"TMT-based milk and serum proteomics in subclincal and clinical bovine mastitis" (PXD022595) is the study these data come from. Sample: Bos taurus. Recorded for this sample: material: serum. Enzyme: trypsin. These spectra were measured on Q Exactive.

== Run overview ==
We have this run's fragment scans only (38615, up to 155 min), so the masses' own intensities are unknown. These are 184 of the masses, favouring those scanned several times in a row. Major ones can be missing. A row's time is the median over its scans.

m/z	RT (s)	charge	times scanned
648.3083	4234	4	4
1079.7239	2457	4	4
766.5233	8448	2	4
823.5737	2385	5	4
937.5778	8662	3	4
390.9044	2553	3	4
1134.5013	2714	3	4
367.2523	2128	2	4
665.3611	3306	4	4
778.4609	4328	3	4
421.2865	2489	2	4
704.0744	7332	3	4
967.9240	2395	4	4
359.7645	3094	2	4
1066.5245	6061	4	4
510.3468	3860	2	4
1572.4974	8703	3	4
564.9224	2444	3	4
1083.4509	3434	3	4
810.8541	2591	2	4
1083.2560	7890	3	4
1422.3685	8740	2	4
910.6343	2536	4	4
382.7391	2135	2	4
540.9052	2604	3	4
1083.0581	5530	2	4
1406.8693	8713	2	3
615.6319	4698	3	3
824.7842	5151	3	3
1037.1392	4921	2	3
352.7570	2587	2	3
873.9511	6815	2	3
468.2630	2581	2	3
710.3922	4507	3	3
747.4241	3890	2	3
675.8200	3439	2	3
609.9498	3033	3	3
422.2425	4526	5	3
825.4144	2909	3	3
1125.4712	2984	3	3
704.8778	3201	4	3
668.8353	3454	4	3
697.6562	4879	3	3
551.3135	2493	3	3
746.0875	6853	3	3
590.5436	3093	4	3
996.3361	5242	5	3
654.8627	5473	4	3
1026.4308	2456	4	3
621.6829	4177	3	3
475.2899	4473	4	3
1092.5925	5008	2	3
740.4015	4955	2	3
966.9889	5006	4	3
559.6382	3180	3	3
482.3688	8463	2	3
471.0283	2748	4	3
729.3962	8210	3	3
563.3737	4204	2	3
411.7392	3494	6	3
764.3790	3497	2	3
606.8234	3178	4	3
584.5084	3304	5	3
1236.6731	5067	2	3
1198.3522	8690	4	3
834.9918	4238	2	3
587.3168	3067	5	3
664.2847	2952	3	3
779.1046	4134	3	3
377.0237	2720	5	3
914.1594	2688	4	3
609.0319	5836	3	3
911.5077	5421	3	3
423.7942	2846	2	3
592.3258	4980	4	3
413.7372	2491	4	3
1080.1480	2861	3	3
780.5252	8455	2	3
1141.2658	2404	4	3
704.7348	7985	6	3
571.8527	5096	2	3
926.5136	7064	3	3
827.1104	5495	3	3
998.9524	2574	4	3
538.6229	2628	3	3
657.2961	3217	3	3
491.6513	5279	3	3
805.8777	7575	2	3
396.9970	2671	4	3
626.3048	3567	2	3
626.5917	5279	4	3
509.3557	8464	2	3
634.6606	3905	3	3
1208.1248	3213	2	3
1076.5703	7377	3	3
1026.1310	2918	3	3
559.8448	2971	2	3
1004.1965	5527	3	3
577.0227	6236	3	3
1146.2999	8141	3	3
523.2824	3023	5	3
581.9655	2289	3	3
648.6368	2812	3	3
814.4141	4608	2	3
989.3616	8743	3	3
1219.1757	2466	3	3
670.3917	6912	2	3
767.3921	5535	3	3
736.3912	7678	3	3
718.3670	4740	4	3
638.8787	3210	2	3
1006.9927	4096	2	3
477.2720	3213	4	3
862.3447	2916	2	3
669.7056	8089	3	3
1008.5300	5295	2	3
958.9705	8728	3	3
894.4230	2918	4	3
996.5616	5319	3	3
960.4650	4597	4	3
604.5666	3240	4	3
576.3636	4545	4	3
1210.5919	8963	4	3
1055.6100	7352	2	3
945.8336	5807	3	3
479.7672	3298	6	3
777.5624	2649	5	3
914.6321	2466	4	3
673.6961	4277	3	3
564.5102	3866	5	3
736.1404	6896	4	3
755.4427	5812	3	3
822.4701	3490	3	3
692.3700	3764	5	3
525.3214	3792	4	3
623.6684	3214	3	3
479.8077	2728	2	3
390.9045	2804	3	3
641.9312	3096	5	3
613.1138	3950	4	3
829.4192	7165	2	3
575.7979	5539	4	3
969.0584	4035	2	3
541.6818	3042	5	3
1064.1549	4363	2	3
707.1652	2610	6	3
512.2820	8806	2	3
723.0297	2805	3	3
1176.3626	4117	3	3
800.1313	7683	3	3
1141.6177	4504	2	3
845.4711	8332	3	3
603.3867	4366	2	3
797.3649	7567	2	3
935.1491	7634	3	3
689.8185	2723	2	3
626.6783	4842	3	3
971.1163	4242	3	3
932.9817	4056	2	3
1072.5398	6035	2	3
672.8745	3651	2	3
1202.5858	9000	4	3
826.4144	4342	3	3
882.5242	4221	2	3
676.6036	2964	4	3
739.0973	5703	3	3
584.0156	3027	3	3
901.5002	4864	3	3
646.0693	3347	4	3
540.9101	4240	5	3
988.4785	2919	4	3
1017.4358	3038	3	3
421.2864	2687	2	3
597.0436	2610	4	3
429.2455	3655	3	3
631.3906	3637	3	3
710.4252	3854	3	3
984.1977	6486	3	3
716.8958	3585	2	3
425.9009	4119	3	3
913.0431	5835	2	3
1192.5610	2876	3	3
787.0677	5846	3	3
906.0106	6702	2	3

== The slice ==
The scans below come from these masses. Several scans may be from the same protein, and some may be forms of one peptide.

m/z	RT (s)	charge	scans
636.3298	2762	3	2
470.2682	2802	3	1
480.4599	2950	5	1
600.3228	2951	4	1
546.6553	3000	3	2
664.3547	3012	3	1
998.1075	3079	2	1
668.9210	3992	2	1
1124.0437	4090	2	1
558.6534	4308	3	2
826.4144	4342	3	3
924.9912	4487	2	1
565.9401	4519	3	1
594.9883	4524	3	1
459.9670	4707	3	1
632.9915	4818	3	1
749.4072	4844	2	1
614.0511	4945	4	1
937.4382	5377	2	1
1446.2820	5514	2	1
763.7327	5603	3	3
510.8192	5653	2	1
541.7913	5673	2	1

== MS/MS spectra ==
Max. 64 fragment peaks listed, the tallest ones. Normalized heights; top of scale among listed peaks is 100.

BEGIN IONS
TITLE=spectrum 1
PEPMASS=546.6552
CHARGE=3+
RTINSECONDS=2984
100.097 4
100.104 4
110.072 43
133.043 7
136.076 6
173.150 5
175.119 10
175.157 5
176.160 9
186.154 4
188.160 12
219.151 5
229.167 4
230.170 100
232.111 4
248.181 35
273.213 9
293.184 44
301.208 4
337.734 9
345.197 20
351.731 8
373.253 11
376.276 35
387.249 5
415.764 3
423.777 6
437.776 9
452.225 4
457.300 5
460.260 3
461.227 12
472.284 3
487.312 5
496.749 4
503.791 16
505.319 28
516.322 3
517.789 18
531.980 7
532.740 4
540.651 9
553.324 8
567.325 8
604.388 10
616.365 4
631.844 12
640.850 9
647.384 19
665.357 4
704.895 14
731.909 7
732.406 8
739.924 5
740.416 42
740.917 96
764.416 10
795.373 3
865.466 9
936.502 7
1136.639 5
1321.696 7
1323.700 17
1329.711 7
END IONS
Assignment: [+229.1629]-DK[+229.1629]ATC[+57.0215]VEK[+229.1629] (confidence 0.99)
Source protein: Serotransferrin (TF, Q29443)
Peak identities:
y1+	376.28
y2+	505.32
y3+	604.39
y4+	764.42
y5+	865.47
y6+	936.50
y7++	647.38
b1+	345.20
b2++	351.73
b3++	387.25
b4++	437.78
b5++	517.79
b6++	567.33
b7++	631.84
y2-H2O+	487.31
prec-H2O+++	540.65
imm C(cam)	133.04
whole tag	230.17

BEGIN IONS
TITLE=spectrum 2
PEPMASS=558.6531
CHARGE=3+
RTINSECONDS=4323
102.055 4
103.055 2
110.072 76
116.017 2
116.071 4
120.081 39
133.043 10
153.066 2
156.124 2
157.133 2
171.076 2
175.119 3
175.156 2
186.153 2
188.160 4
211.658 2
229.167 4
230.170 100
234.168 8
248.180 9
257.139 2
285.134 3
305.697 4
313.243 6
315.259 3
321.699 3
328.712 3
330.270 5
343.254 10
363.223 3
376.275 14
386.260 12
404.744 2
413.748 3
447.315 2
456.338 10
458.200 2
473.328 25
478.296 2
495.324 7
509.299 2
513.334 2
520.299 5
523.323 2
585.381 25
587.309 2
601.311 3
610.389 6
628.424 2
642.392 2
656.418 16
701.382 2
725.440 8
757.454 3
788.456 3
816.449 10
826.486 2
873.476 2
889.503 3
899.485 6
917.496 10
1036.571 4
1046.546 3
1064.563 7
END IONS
Assignment: [+229.1629]-LLEAC[+57.0215]TFHK[+229.1629]P (confidence 0.99)
Source protein: Serotransferrin (TF, Q29443)
Peak identities:
y1+	116.07
y2+	473.33
y3+	610.39
y3++	305.70
y4+	757.45
b1+	343.25
b2+	456.34
b3+	585.38
b4+	656.42
b5+	816.45
b6+	917.50
b7+	1064.56
b8++	601.31
b6-H2O+	899.49
b7-H2O+	1046.55
a1+	315.26
a4+	628.42
a5+	788.46
a6+	889.50
a7+	1036.57
int FH-CO	257.14
int FH	285.13
int HK[+229.1629]	495.32
int FHK[+229.1629]	642.39
imm E	102.06
imm H	110.07
imm F	120.08
imm C(cam)	133.04
whole tag	230.17

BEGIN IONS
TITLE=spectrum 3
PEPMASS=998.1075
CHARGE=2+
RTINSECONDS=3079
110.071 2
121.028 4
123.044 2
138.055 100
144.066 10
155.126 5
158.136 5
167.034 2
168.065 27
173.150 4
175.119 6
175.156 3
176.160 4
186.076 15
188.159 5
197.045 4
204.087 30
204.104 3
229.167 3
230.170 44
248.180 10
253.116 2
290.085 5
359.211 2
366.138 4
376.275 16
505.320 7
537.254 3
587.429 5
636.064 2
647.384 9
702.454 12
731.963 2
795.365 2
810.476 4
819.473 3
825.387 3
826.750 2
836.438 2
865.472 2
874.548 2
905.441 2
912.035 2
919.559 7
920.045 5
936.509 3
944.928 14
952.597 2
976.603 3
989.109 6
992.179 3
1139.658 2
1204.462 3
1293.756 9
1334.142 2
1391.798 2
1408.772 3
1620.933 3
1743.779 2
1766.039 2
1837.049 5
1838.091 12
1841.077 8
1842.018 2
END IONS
Compared with scan 1, the neutral mass is about 357.26 Da heavier. Recurring here: scan 1's y1+, y2+, y5+, y6+ and y7++. Moved by the same mass, divided by the ion's charge: that scan's b1+ to 702.45 (b2+ here), b7++ to 810.48 (b8++ here).
Assignment: [+229.1629]-K[+229.1629]DK[+229.1629]ATC[+57.0215]VEK[+229.1629] (confidence 0.98)
Source protein: Serotransferrin (TF, Q29443)
Peak identities:
y1+	376.28
y2+	505.32
y5+	865.47
y6+	936.51
y7+	1293.76
y7++	647.38
y8+	1408.77
b1+	587.43
b2+	702.45
b8++	810.48
prec-H2O++	989.11
whole tag	230.17

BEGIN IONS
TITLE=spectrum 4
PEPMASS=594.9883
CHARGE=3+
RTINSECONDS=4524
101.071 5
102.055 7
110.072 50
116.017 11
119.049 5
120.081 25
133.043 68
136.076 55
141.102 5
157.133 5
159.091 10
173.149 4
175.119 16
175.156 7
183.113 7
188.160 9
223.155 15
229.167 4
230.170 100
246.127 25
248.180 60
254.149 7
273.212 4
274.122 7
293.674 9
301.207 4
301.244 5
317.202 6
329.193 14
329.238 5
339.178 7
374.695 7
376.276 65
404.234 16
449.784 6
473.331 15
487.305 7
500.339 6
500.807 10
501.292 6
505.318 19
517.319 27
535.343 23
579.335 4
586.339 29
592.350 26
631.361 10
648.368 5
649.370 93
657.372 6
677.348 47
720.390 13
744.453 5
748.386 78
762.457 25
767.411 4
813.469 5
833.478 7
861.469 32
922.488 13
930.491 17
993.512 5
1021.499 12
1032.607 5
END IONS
Assignment: [+229.1629]-SSLC[+57.0215]ALC[+57.0215]IGSEK[+229.1629] (confidence 0.99)
Source protein: Serotransferrin (TF, Q29443)
Peak identities:
y1+	376.28
y2+	505.32
y3+	592.35
y4+	649.37
y5+	762.46
y6+	922.49
b1+	317.20
b2+	404.23
b3+	517.32
b4+	677.35
b5+	748.39
b6+	861.47
b7+	1021.50
y2-H2O+	487.31
y4-H2O+	631.36
a5+	720.39
a6+	833.48
a7+	993.51
imm E	102.06
imm C(cam)	133.04
whole tag	230.17

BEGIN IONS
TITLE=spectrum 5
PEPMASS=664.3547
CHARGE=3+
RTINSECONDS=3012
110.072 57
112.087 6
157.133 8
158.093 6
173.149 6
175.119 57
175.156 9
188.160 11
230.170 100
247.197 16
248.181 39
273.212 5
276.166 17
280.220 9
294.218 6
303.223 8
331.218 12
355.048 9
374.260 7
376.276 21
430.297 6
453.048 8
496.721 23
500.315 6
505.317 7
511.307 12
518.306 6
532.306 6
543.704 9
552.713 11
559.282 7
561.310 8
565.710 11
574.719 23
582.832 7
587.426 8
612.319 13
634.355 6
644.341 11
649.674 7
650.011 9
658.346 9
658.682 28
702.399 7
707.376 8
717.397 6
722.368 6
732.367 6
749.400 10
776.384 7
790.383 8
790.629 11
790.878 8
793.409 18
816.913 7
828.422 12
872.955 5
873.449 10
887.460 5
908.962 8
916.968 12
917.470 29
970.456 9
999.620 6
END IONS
Assignment: no peptide assigned

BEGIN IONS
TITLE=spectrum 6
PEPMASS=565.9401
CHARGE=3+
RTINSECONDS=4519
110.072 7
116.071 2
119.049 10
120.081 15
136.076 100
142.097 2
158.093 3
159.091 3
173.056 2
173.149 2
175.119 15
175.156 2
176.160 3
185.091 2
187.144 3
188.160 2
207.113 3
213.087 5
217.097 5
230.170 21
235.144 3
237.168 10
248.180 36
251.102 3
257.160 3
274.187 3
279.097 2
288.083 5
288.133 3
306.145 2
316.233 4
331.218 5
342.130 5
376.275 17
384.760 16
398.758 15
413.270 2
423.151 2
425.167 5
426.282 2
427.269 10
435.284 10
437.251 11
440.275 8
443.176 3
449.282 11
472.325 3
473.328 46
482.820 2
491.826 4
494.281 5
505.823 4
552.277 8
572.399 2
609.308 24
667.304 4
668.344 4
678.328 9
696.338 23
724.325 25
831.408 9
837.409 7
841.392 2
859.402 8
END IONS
Assignment: [+229.1629]-TYDSYLGDDYVR (confidence 0.99)
Source protein: Serotransferrin (TF, Q29443)
Peak identities:
y1+	175.12
y2+	274.19
y3+	437.25
y4+	552.28
y5+	667.30
y6+	724.33
y7+	837.41
b1+	331.22
b2+	494.28
b3+	609.31
b4+	696.34
b5+	859.40
y1-NH3+	158.09
y2-NH3+	257.16
b4-H2O+	678.33
b5-H2O+	841.39
a4+	668.34
a5+	831.41
int GD	173.06
int SY	251.10
int YD	279.10
int GDD	288.08
imm Y	136.08
whole tag	230.17

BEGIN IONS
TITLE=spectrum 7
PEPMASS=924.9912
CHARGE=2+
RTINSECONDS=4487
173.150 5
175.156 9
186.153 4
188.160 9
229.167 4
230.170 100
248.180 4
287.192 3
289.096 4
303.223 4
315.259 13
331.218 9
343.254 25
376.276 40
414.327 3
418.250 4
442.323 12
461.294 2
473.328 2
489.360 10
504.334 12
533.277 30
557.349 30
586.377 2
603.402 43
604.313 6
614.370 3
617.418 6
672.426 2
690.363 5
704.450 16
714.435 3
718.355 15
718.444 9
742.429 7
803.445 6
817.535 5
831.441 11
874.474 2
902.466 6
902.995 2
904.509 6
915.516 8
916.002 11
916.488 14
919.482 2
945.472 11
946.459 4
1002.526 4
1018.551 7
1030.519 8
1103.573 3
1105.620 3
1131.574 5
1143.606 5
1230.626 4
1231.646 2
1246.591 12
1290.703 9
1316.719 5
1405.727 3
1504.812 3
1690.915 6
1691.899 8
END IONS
Assignment: [+229.1629]-TSDANINWN[+0.9840]NLK[+229.1629] (confidence 0.99)
Source protein: Serotransferrin (TF, Q29443)
Peak identities:
y1+	376.28
y2+	489.36
y3+	603.40
y5+	904.51
y6+	1018.55
y9+	1316.72
b1+	331.22
b2+	418.25
b3+	533.28
b4+	604.31
b5+	718.36
b6+	831.44
b9+	1246.59
y3-NH3+	586.38
a1+	303.22
a5+	690.36
a6+	803.45
prec-NH3++	916.49
whole tag	230.17

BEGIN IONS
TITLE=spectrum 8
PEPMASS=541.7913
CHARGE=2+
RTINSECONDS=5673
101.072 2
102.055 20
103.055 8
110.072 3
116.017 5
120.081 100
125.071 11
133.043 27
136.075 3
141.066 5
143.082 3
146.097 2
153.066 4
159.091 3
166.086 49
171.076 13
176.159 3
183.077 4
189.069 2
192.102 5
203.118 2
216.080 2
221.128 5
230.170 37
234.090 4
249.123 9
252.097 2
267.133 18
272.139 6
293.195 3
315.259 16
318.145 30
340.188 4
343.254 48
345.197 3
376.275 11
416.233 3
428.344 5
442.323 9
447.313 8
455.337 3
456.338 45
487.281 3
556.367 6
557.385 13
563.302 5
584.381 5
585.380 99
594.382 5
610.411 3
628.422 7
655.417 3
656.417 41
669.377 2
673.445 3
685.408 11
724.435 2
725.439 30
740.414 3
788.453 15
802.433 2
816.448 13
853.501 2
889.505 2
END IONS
Against scan 2, the neutral mass is about 591.37 Da lighter. Recurring here: scan 2's b1+, b2+, b3+, b4+ and b5+. Shifted by that mass: scan 2's y4+ to 166.09 (y1+ here).
Assignment: [+229.1629]-LLEAC[+57.0215]TF (confidence 0.98)
Source protein: Serotransferrin (TF, Q29443)
Peak identities:
y1+	166.09
y2+	267.13
b1+	343.25
b2+	456.34
b3+	585.38
b4+	656.42
b5+	816.45
y2-H2O+	249.12
a1+	315.26
a2+	428.34
a3+	557.39
a4+	628.42
a5+	788.45
imm E	102.06
imm F	120.08
imm C(cam)	133.04
whole tag	230.17

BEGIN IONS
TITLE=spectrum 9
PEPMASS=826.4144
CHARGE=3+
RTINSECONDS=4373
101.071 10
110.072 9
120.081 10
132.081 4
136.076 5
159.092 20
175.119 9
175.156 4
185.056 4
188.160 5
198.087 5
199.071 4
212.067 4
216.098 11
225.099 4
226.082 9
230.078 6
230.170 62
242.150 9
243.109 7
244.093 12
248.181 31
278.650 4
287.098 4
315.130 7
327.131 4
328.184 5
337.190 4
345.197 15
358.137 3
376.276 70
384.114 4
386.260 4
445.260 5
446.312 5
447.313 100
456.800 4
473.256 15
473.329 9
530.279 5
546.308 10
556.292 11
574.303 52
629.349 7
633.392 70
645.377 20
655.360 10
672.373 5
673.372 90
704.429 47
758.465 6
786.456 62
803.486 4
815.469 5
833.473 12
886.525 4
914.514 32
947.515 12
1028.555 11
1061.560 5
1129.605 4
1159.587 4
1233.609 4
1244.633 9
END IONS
Assignment: [+229.1629]-DQTVIQNTDGN[+0.9840]NNEAWAK[+229.1629] (confidence 0.90); alternatively [+229.1629]-DQTVIQNTDGNN[+0.9840]NEAWAK[+229.1629] (confidence 0.05)
Source protein: Serotransferrin (TF, Q29443)
Peak identities, taking the likeliest candidate:
y1+	376.28
y2+	447.31
y3+	633.39
y4+	704.43
y5+	833.47
y6+	947.52
y7+	1061.56
y9+	1233.61
b1+	345.20
b2+	473.26
b3+	574.30
b4+	673.37
b5+	786.46
b6+	914.51
b7+	1028.56
b8+	1129.61
b9+	1244.63
y5-H2O+	815.47
b3-H2O+	556.29
b4-H2O+	655.36
a2+	445.26
a3+	546.31
a4+	645.38
a5+	758.47
a6+	886.53
int NT-H2O	198.09
int NT	216.10
int NE-H2O	226.08
int N[+0.9840]N	230.08
int IQ	242.15
int QN	243.11
int NE	244.09
int GN[+0.9840]N	287.10
int NEA	315.13
int NNE	358.14
imm Q	101.07
imm W	159.09
whole tag	230.17

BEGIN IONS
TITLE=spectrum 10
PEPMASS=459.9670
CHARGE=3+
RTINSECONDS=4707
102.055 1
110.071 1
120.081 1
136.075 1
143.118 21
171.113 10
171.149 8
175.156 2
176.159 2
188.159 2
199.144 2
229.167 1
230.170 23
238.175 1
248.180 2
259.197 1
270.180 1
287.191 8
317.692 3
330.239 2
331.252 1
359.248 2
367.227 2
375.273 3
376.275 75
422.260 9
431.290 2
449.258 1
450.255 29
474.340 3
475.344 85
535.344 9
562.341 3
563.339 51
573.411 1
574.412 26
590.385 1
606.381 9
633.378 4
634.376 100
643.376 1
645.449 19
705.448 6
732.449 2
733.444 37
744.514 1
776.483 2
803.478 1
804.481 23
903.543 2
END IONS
Assignment: [+229.1629]-GYLAVAVVK[+229.1629] (confidence 0.99)
Source protein: Serotransferrin (TF, Q29443) (or a close relative)
Peak identities:
y1+	376.28
y2+	475.34
y2++	238.18
y3+	574.41
y4+	645.45
y5+	744.51
b1+	287.19
b2+	450.26
b3+	563.34
b4+	634.38
b5+	733.44
b6+	804.48
b7+	903.54
y1-NH3+	359.25
a1+	259.20
a2+	422.26
a3+	535.34
a4+	606.38
a5+	705.45
a6+	776.48
int AV-CO	143.12
int AV	171.11
int VV-CO	171.15
int VV	199.14
int VAV	270.18
imm Y	136.08
whole tag	230.17

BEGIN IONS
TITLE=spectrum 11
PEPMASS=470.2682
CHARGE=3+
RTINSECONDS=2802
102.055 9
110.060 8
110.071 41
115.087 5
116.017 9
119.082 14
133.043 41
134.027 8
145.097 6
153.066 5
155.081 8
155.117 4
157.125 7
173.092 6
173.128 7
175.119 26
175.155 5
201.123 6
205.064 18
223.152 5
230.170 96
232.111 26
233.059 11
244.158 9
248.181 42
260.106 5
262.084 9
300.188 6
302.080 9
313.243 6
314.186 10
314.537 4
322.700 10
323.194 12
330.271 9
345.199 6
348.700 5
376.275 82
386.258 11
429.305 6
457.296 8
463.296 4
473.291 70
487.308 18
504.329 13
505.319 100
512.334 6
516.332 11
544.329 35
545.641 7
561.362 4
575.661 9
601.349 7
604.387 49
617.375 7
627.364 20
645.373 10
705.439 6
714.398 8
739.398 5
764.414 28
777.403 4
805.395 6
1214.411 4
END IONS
Relative to scan 1, the neutral mass is about 229.16 Da lighter. The peaks in common include scan 1's y1+, y2+, y3+ and y4+. Shifted by that mass, divided by the ion's charge: scan 1's b4++ to 323.19.
Assignment: DK[+229.1629]ATC[+57.0215]VEK[+229.1629] (confidence 0.99)
Source protein: Serotransferrin (TF, Q29443)
Peak identities:
y1+	376.28
y2+	505.32
y3+	604.39
y4+	764.41
b2+	473.29
b3+	544.33
b4+	645.37
b4++	323.19
b5+	805.40
y2-H2O+	487.31
y2-H2O++	244.16
b4-H2O+	627.36
b4-H2O++	314.19
a3+	516.33
int AT-CO	145.10
int AT-H2O	155.08
int AT	173.09
int C[+57.0215]V-CO	232.11
int C[+57.0215]V	260.11
int TC[+57.0215]	262.08
int K[+229.1629]A	429.31
imm E	102.06
imm C(cam)	133.04
whole tag	230.17

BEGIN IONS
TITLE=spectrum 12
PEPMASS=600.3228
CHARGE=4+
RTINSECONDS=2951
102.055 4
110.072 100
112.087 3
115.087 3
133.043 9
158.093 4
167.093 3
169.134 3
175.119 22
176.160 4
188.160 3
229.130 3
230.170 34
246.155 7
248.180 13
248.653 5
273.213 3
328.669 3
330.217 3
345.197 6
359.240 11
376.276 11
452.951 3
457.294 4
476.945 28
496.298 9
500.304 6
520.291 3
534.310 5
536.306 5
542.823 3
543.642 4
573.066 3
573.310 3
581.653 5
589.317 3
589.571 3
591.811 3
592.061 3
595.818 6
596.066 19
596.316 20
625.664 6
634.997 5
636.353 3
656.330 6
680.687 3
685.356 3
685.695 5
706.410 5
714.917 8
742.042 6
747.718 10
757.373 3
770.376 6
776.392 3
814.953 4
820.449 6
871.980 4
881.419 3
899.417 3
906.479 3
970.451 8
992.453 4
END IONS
Assignment: [+229.1629]-DGTRK[+229.1629]PVTDAENC[+57.0215]HLAR (confidence 0.99)
Source protein: Serotransferrin (TF, Q29443)
Peak identities:
y1+	175.12
y2+	246.16
y3+	359.24
y4+	496.30
y4++	248.65
y5+	656.33
y5++	328.67
y6+	770.38
y7+	899.42
y8+	970.45
y16+++	685.36
b1+	345.20
b9++	714.92
b9+++	476.95
b11++	814.95
b11+++	543.64
b12++	871.98
b12+++	581.65
b13+++	635.00
b14+++	680.69
y1-NH3+	158.09
y2-NH3+	229.13
b5-NH3++	500.30
b9-NH3++	706.41
prec-H2O++++	595.82
prec-NH3++++	596.07
imm E	102.06
imm H	110.07
imm R-NH3	112.09
imm C(cam)	133.04
whole tag	230.17
prec-NH3++++ isotope	596.32
y16+++ isotope	685.70

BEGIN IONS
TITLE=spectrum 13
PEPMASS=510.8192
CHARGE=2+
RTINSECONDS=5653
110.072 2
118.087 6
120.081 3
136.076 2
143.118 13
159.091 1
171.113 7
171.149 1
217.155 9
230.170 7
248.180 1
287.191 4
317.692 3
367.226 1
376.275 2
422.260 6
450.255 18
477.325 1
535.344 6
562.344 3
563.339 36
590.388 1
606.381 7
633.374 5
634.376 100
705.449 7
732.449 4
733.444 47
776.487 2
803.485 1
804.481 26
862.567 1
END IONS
Relative to scan 10, the neutral mass is about 357.26 Da lighter. Shared peaks include that scan's b1+, b2+, b3+, b4+, b5+ and b6+. Moved by the same mass: scan 10's y2+ to 118.09 (y1+ here), y3+ to 217.16 (y2+ here).
Assignment: [+229.1629]-GYLAVAVV (confidence 0.99)
Source protein: Serotransferrin (TF, Q29443) (or a close relative)
Peak identities:
y1+	118.09
y2+	217.16
b1+	287.19
b2+	450.26
b3+	563.34
b4+	634.38
b5+	733.44
b6+	804.48
a2+	422.26
a3+	535.34
a4+	606.38
a5+	705.45
a6+	776.49
int AV-CO	143.12
int AV	171.11
imm Y	136.08
whole tag	230.17

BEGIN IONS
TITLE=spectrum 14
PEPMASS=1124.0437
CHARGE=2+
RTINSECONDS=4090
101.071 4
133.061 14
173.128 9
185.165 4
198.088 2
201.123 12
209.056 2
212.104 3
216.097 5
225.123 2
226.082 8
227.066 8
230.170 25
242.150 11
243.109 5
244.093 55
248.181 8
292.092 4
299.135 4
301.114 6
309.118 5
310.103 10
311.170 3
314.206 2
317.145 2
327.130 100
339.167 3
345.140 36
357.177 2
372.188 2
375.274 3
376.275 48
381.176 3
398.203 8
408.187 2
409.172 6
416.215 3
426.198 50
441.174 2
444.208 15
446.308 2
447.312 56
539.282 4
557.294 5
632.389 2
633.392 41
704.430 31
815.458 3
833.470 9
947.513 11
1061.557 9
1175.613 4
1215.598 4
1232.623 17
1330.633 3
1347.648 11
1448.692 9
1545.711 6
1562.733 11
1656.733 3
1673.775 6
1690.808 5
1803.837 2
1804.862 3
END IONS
Relative to scan 9, the neutral mass is about 230.15 Da lighter. Shared peaks include that scan's y1+, y2+, y3+, y4+, y5+, y6+ and y7+.
Assignment: DQTVIQNTDGNNNEAWAK[+229.1629] (confidence 0.99)
Source protein: Serotransferrin (TF, Q29443)
Peak identities:
y1+	376.28
y2+	447.31
y3+	633.39
y4+	704.43
y5+	833.47
y6+	947.51
y7+	1061.56
y9+	1232.62
y10+	1347.65
y11+	1448.69
y12+	1562.73
y13+	1690.81
b2+	244.09
b3+	345.14
b4+	444.21
b5+	557.29
y5-H2O+	815.46
y9-NH3+	1215.60
y10-NH3+	1330.63
y12-NH3+	1545.71
y13-NH3+	1673.78
b2-H2O+	226.08
b2-NH3+	227.07
b3-H2O+	327.13
b4-H2O+	426.20
b5-H2O+	539.28
a2+	216.10
a3+	317.15
a4+	416.22
int TV-CO	173.13
int TV	201.12
int IQ	242.15
int QN	243.11
int TVI	314.21
imm Q	101.07
whole tag	230.17

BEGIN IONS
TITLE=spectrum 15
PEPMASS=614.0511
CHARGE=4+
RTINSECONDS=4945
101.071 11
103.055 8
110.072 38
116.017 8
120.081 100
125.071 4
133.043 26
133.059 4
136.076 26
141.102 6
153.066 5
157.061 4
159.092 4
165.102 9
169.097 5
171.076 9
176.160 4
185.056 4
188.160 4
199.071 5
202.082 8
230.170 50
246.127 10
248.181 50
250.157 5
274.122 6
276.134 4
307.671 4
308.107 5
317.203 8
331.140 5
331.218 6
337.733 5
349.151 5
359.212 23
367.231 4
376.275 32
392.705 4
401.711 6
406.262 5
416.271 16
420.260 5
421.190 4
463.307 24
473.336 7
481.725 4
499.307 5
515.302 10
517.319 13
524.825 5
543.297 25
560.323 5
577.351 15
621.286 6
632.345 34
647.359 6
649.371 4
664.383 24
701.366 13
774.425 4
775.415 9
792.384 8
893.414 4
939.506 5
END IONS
Assignment: [+229.1629]-SVTDC[+57.0215]TSNFC[+57.0215]LFQSNSK[+229.1629] (confidence 0.99)
Source protein: Serotransferrin (TF, Q29443)
Peak identities:
y1+	376.28
y2+	463.31
y3+	577.35
y4+	664.38
y6+	939.51
b1+	317.20
b2+	416.27
b3+	517.32
b4+	632.35
y3-NH3+	560.32
y4-NH3+	647.36
y5-H2O+	774.43
y5-NH3+	775.42
b3-H2O+	499.31
int SNF-H2O	331.14
int SNF	349.15
int FC[+57.0215]L	421.19
imm Q	101.07
imm F	120.08
imm C(cam)	133.04
whole tag	230.17

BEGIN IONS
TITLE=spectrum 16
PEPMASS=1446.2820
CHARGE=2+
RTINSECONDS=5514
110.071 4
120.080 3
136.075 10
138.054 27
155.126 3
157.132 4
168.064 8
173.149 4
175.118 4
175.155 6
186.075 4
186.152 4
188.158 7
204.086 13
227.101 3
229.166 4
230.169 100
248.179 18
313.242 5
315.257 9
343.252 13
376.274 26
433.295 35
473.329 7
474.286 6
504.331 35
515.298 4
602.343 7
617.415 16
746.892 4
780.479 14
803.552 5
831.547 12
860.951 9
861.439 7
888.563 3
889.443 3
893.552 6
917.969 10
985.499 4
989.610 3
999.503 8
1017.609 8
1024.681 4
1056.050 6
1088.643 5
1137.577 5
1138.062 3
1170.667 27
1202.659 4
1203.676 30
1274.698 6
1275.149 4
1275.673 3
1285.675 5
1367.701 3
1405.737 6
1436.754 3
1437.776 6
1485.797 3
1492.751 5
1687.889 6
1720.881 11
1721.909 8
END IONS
Assignment: [+229.1629]-IMK[+229.1629]GEADAMSLDGGYLYIAGK[+229.1629] picked at isotope +1 (confidence 0.99)
Source protein: Serotransferrin (TF, Q29443)
Peak identities:
y1+	376.27
y2+	433.30
y3+	504.33
y4+	617.42
y5+	780.48
y6+	893.55
y9+	1170.67
y10+	1285.68
y12+	1485.80
y14+	1687.89
b1+	343.25
b2+	474.29
b3+	831.55
b4+	888.56
b5+	1017.61
b6+	1088.64
b7+	1203.68
b8+	1274.70
b9+	1405.74
b10++	746.89
b12+	1720.88
b12++	860.95
b13++	889.44
b14++	917.97
b15++	999.50
b16++	1056.05
b17++	1137.58
a1+	315.26
a3+	803.55
a5+	989.61
prec-H2O++	1436.75
imm Y	136.08
whole tag	230.17

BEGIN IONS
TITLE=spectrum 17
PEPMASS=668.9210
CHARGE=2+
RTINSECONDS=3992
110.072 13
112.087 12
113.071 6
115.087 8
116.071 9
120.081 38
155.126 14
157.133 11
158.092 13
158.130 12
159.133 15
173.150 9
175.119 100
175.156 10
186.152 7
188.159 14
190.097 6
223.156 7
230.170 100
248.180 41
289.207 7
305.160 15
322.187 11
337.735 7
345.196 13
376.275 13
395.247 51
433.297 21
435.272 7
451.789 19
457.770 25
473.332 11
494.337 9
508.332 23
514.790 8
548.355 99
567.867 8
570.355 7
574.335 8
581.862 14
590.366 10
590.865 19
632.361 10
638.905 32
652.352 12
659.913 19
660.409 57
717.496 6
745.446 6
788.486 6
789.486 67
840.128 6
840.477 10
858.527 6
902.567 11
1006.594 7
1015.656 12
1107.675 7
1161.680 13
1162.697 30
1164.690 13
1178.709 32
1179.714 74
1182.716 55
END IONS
Assignment: [+229.1629]-SK[+229.1629]DLLFR (confidence 0.85)
Source protein: Serotransferrin (TF, Q29443)
Peak identities:
y1+	175.12
y2+	322.19
y3+	435.27
y4+	548.36
b3+	789.49
b4+	902.57
b4++	451.79
b5+	1015.66
b5++	508.33
b6++	581.86
y1-NH3+	158.09
y2-NH3+	305.16
a1+	289.21
prec-H2O++	659.91
prec-NH3++	660.41
imm R-NH3	112.09
imm F	120.08
whole tag	230.17

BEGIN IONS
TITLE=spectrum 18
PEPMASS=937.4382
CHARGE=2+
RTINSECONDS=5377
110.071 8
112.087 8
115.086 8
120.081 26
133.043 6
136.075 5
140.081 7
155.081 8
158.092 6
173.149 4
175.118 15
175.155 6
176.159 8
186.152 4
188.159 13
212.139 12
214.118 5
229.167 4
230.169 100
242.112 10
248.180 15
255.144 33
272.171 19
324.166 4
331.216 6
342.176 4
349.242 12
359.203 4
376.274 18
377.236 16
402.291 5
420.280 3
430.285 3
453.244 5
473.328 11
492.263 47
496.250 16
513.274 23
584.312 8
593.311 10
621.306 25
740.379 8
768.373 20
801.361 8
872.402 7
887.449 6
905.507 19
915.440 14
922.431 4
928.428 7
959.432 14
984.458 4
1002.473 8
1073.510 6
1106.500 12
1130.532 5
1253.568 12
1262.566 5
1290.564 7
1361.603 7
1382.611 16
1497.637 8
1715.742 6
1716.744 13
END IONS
Assignment: [+229.1629]-FDEFFSAGC[+57.0215]APGSPR (confidence 0.99)
Source protein: Serotransferrin (TF, Q29443)
Peak identities:
y1+	175.12
y2+	272.17
y3+	359.20
y5+	513.27
y6+	584.31
y8+	801.36
y9+	872.40
y10+	959.43
y11+	1106.50
y12+	1253.57
y13+	1382.61
y14+	1497.64
b1+	377.24
b2+	492.26
b3+	621.31
b4+	768.37
b5+	915.44
b6+	1002.47
b7+	1073.51
b8+	1130.53
b9+	1290.56
b10+	1361.60
y1-NH3+	158.09
y2-NH3+	255.14
y3-NH3+	342.18
y5-NH3+	496.25
b6-H2O+	984.46
a1+	349.24
a3+	593.31
a4+	740.38
a5+	887.45
a9+	1262.57
prec-H2O++	928.43
int PG	155.08
int PGS	242.11
imm R-NH3	112.09
imm F	120.08
imm C(cam)	133.04
whole tag	230.17

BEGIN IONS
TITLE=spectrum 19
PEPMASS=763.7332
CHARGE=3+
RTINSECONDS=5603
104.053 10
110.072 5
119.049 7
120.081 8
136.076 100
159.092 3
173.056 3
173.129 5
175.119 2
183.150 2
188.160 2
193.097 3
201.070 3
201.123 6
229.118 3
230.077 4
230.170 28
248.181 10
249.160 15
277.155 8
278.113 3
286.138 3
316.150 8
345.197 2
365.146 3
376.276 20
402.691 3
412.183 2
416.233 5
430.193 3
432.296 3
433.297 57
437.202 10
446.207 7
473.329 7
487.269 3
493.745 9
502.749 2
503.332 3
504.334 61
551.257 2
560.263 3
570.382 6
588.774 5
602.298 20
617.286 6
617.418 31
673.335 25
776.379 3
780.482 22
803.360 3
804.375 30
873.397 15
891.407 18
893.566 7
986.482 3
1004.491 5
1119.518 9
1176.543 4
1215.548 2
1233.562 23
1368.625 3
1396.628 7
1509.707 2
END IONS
Assignment: [+229.1629]-GEADAMSLDGGYLYIAGK[+229.1629] (confidence 0.99)
Source protein: Serotransferrin (TF, Q29443)
Peak identities:
y1+	376.28
y2+	433.30
y3+	504.33
y4+	617.42
y5+	780.48
y6+	893.57
b2+	416.23
b3+	487.27
b4+	602.30
b5+	673.34
b6+	804.38
b7+	891.41
b8+	1004.49
b9+	1119.52
b10+	1176.54
b11+	1233.56
b12+	1396.63
b13+	1509.71
b7-H2O+	873.40
b8-H2O+	986.48
b11-H2O+	1215.55
a6+	776.38
a12+	1368.63
int DG	173.06
int SL-CO	173.13
int SL	201.12
int LD	229.12
int DGG	230.08
int YL-CO	249.16
int YL	277.16
int GGY	278.11
int LDG	286.14
int SLD	316.15
imm M	104.05
imm Y	136.08
whole tag	230.17

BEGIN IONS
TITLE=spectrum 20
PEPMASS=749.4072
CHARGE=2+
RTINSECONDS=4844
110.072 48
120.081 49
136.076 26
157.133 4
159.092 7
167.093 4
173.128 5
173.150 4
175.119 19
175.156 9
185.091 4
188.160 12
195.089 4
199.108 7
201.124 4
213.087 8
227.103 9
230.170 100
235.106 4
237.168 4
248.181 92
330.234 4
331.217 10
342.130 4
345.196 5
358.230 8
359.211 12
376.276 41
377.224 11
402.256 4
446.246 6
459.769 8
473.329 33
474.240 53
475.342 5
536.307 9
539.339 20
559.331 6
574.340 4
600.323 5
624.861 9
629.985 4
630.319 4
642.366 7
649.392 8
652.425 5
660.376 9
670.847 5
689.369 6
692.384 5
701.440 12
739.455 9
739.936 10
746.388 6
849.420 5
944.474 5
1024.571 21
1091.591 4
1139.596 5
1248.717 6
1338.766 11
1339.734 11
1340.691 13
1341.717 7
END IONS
Assignment: [+229.1629]-EN[+0.9840]FEVLC[+57.0215]K[+229.1629] (confidence 0.98)
Source protein: Serotransferrin (TF, Q29443)
Peak identities:
y1+	376.28
y2+	536.31
y3+	649.39
y6+	1024.57
y7+	1139.60
b1+	359.21
b2+	474.24
b5+	849.42
a1+	331.22
a2+	446.25
imm F	120.08
whole tag	230.17

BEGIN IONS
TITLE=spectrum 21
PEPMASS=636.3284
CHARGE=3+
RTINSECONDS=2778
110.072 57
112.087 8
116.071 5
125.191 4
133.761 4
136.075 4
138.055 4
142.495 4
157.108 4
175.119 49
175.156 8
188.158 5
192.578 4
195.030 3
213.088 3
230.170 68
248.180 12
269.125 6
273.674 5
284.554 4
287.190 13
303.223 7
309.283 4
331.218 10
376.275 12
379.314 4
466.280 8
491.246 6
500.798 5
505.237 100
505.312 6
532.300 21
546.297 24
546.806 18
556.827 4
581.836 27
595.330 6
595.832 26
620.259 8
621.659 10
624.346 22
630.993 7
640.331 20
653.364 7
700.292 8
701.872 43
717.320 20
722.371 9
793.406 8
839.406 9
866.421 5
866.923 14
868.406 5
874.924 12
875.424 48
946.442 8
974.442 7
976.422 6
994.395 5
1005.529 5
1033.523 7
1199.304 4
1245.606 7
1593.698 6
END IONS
Assignment: [+229.1629]-GTGK[+229.1629]EC[+57.0215]VPN[+0.9840]SNER (confidence 0.99)
Source protein: Serotransferrin (TF, Q29443)
Peak identities:
y1+	175.12
y4+	505.24
y5+	620.26
y6+	717.32
y8+	976.42
b1+	287.19
b5++	466.28
b6++	546.30
b7++	595.83
b9++	701.87
b12++	866.92
y1-H2O+	157.11
y6-NH3+	700.29
b11-H2O++	793.41
imm R-NH3	112.09
whole tag	230.17

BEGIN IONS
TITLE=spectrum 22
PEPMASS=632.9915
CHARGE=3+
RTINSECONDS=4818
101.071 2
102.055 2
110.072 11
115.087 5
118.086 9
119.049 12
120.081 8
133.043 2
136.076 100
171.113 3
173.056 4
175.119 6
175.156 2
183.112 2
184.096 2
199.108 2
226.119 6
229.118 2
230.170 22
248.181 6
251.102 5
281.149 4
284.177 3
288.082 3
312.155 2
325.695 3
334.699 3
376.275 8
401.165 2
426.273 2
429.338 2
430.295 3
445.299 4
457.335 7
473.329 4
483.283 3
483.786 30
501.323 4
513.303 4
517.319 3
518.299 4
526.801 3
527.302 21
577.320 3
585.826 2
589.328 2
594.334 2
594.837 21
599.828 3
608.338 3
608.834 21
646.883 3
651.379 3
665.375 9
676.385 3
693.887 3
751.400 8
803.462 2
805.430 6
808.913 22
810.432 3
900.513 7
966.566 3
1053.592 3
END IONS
Assignment: [+229.1629]-K[+229.1629]TYDSYLGDDYV (confidence 0.99)
Source protein: Serotransferrin (TF, Q29443)
Peak identities:
y1+	118.09
y2+	281.15
b3++	426.27
b4+	966.57
b4++	483.79
b5+	1053.59
b5++	527.30
b6++	608.83
b7++	665.38
b8++	693.89
b9++	751.40
b10++	808.91
b5-H2O++	518.30
b6-H2O++	599.83
int LG	171.11
int GD	173.06
int SY	251.10
int GDD	288.08
int LGDD	401.17
imm Y	136.08
whole tag	230.17

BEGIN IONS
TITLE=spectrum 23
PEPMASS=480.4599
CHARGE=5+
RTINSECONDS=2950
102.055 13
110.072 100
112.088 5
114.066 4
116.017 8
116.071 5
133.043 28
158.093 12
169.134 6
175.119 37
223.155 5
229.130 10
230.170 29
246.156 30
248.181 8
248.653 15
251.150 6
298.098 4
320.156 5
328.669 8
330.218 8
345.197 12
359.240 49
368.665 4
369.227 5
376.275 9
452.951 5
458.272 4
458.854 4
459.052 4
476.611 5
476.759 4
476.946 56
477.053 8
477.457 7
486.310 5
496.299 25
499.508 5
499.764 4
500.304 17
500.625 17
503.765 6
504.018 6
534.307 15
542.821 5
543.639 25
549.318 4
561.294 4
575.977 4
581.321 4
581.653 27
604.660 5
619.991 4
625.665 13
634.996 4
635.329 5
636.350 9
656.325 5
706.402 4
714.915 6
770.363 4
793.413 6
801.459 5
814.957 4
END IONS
Same neutral mass as scan 12, at another charge and at about the same time. Shared peaks include that scan's b13+++, y1+, y2+, y3+, y4+, y4++, y5+ and y5++.
Assignment: [+229.1629]-DGTRK[+229.1629]PVTDAENC[+57.0215]HLAR (confidence 0.99)
Source protein: Serotransferrin (TF, Q29443)
Peak identities:
y1+	175.12
y2+	246.16
y3+	359.24
y4+	496.30
y4++	248.65
y5+	656.33
y5++	328.67
b1+	345.20
b9++	714.92
b9+++	476.95
b10+++	500.63
b11++	814.96
b11+++	543.64
b12+++	581.65
b13+++	635.00
y1-NH3+	158.09
y2-NH3+	229.13
y5-NH3++	320.16
b5-NH3++	500.30
b9-NH3++	706.40
prec-NH3^5	477.05
int HL-CO	223.16
int HL	251.15
int C[+57.0215]H	298.10
imm E	102.06
imm H	110.07
imm R-NH3	112.09
imm C(cam)	133.04
whole tag	230.17
b13+++ isotope	635.33

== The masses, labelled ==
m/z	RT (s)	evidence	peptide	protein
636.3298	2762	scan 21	[+229.1629]-GTGK[+229.1629]EC[+57.0215]VPN[+0.9840]SNER	TF
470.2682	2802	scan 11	DK[+229.1629]ATC[+57.0215]VEK[+229.1629]	TF
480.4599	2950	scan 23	[+229.1629]-DGTRK[+229.1629]PVTDAENC[+57.0215]HLAR	TF
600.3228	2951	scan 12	[+229.1629]-DGTRK[+229.1629]PVTDAENC[+57.0215]HLAR	TF
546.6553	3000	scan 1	[+229.1629]-DK[+229.1629]ATC[+57.0215]VEK[+229.1629]	TF
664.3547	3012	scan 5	unknown	-
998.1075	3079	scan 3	[+229.1629]-K[+229.1629]DK[+229.1629]ATC[+57.0215]VEK[+229.1629]	TF
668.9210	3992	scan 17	[+229.1629]-SK[+229.1629]DLLFR	TF
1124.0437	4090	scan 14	DQTVIQNTDGNNNEAWAK[+229.1629]	TF
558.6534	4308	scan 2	[+229.1629]-LLEAC[+57.0215]TFHK[+229.1629]P	TF
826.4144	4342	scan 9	[+229.1629]-DQTVIQNTDGN[+0.9840]NNEAWAK[+229.1629] (site uncertain)	TF
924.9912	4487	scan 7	[+229.1629]-TSDANINWN[+0.9840]NLK[+229.1629]	TF
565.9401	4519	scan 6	[+229.1629]-TYDSYLGDDYVR	TF
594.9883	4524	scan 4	[+229.1629]-SSLC[+57.0215]ALC[+57.0215]IGSEK[+229.1629]	TF
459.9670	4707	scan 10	[+229.1629]-GYLAVAVVK[+229.1629]	TF (or a close relative)
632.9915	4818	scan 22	[+229.1629]-K[+229.1629]TYDSYLGDDYV	TF
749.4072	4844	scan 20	[+229.1629]-EN[+0.9840]FEVLC[+57.0215]K[+229.1629]	TF
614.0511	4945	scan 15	[+229.1629]-SVTDC[+57.0215]TSNFC[+57.0215]LFQSNSK[+229.1629]	TF
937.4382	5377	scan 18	[+229.1629]-FDEFFSAGC[+57.0215]APGSPR	TF
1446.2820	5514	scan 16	[+229.1629]-IMK[+229.1629]GEADAMSLDGGYLYIAGK[+229.1629] picked at isotope +1	TF
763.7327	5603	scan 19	[+229.1629]-GEADAMSLDGGYLYIAGK[+229.1629]	TF
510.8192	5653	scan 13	[+229.1629]-GYLAVAVV	TF (or a close relative)
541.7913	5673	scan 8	[+229.1629]-LLEAC[+57.0215]TF	TF

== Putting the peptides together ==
- Scans 1, 2, 3, 4, 6, 7, 8, 9, 10, 11, 12, 13, 14, 15, 16, 17, 18, 19, 20, 21, 22 and 23: 19 peptides of Serotransferrin (TF, Q29443). These scans cover residues 403-423, 448-468, 499-513, 515-539, 561-578, 583-607, 617-625, 637-658, 670-682 and 695-704 of its 704 residues. 2 of the peptides could also come from a close relative.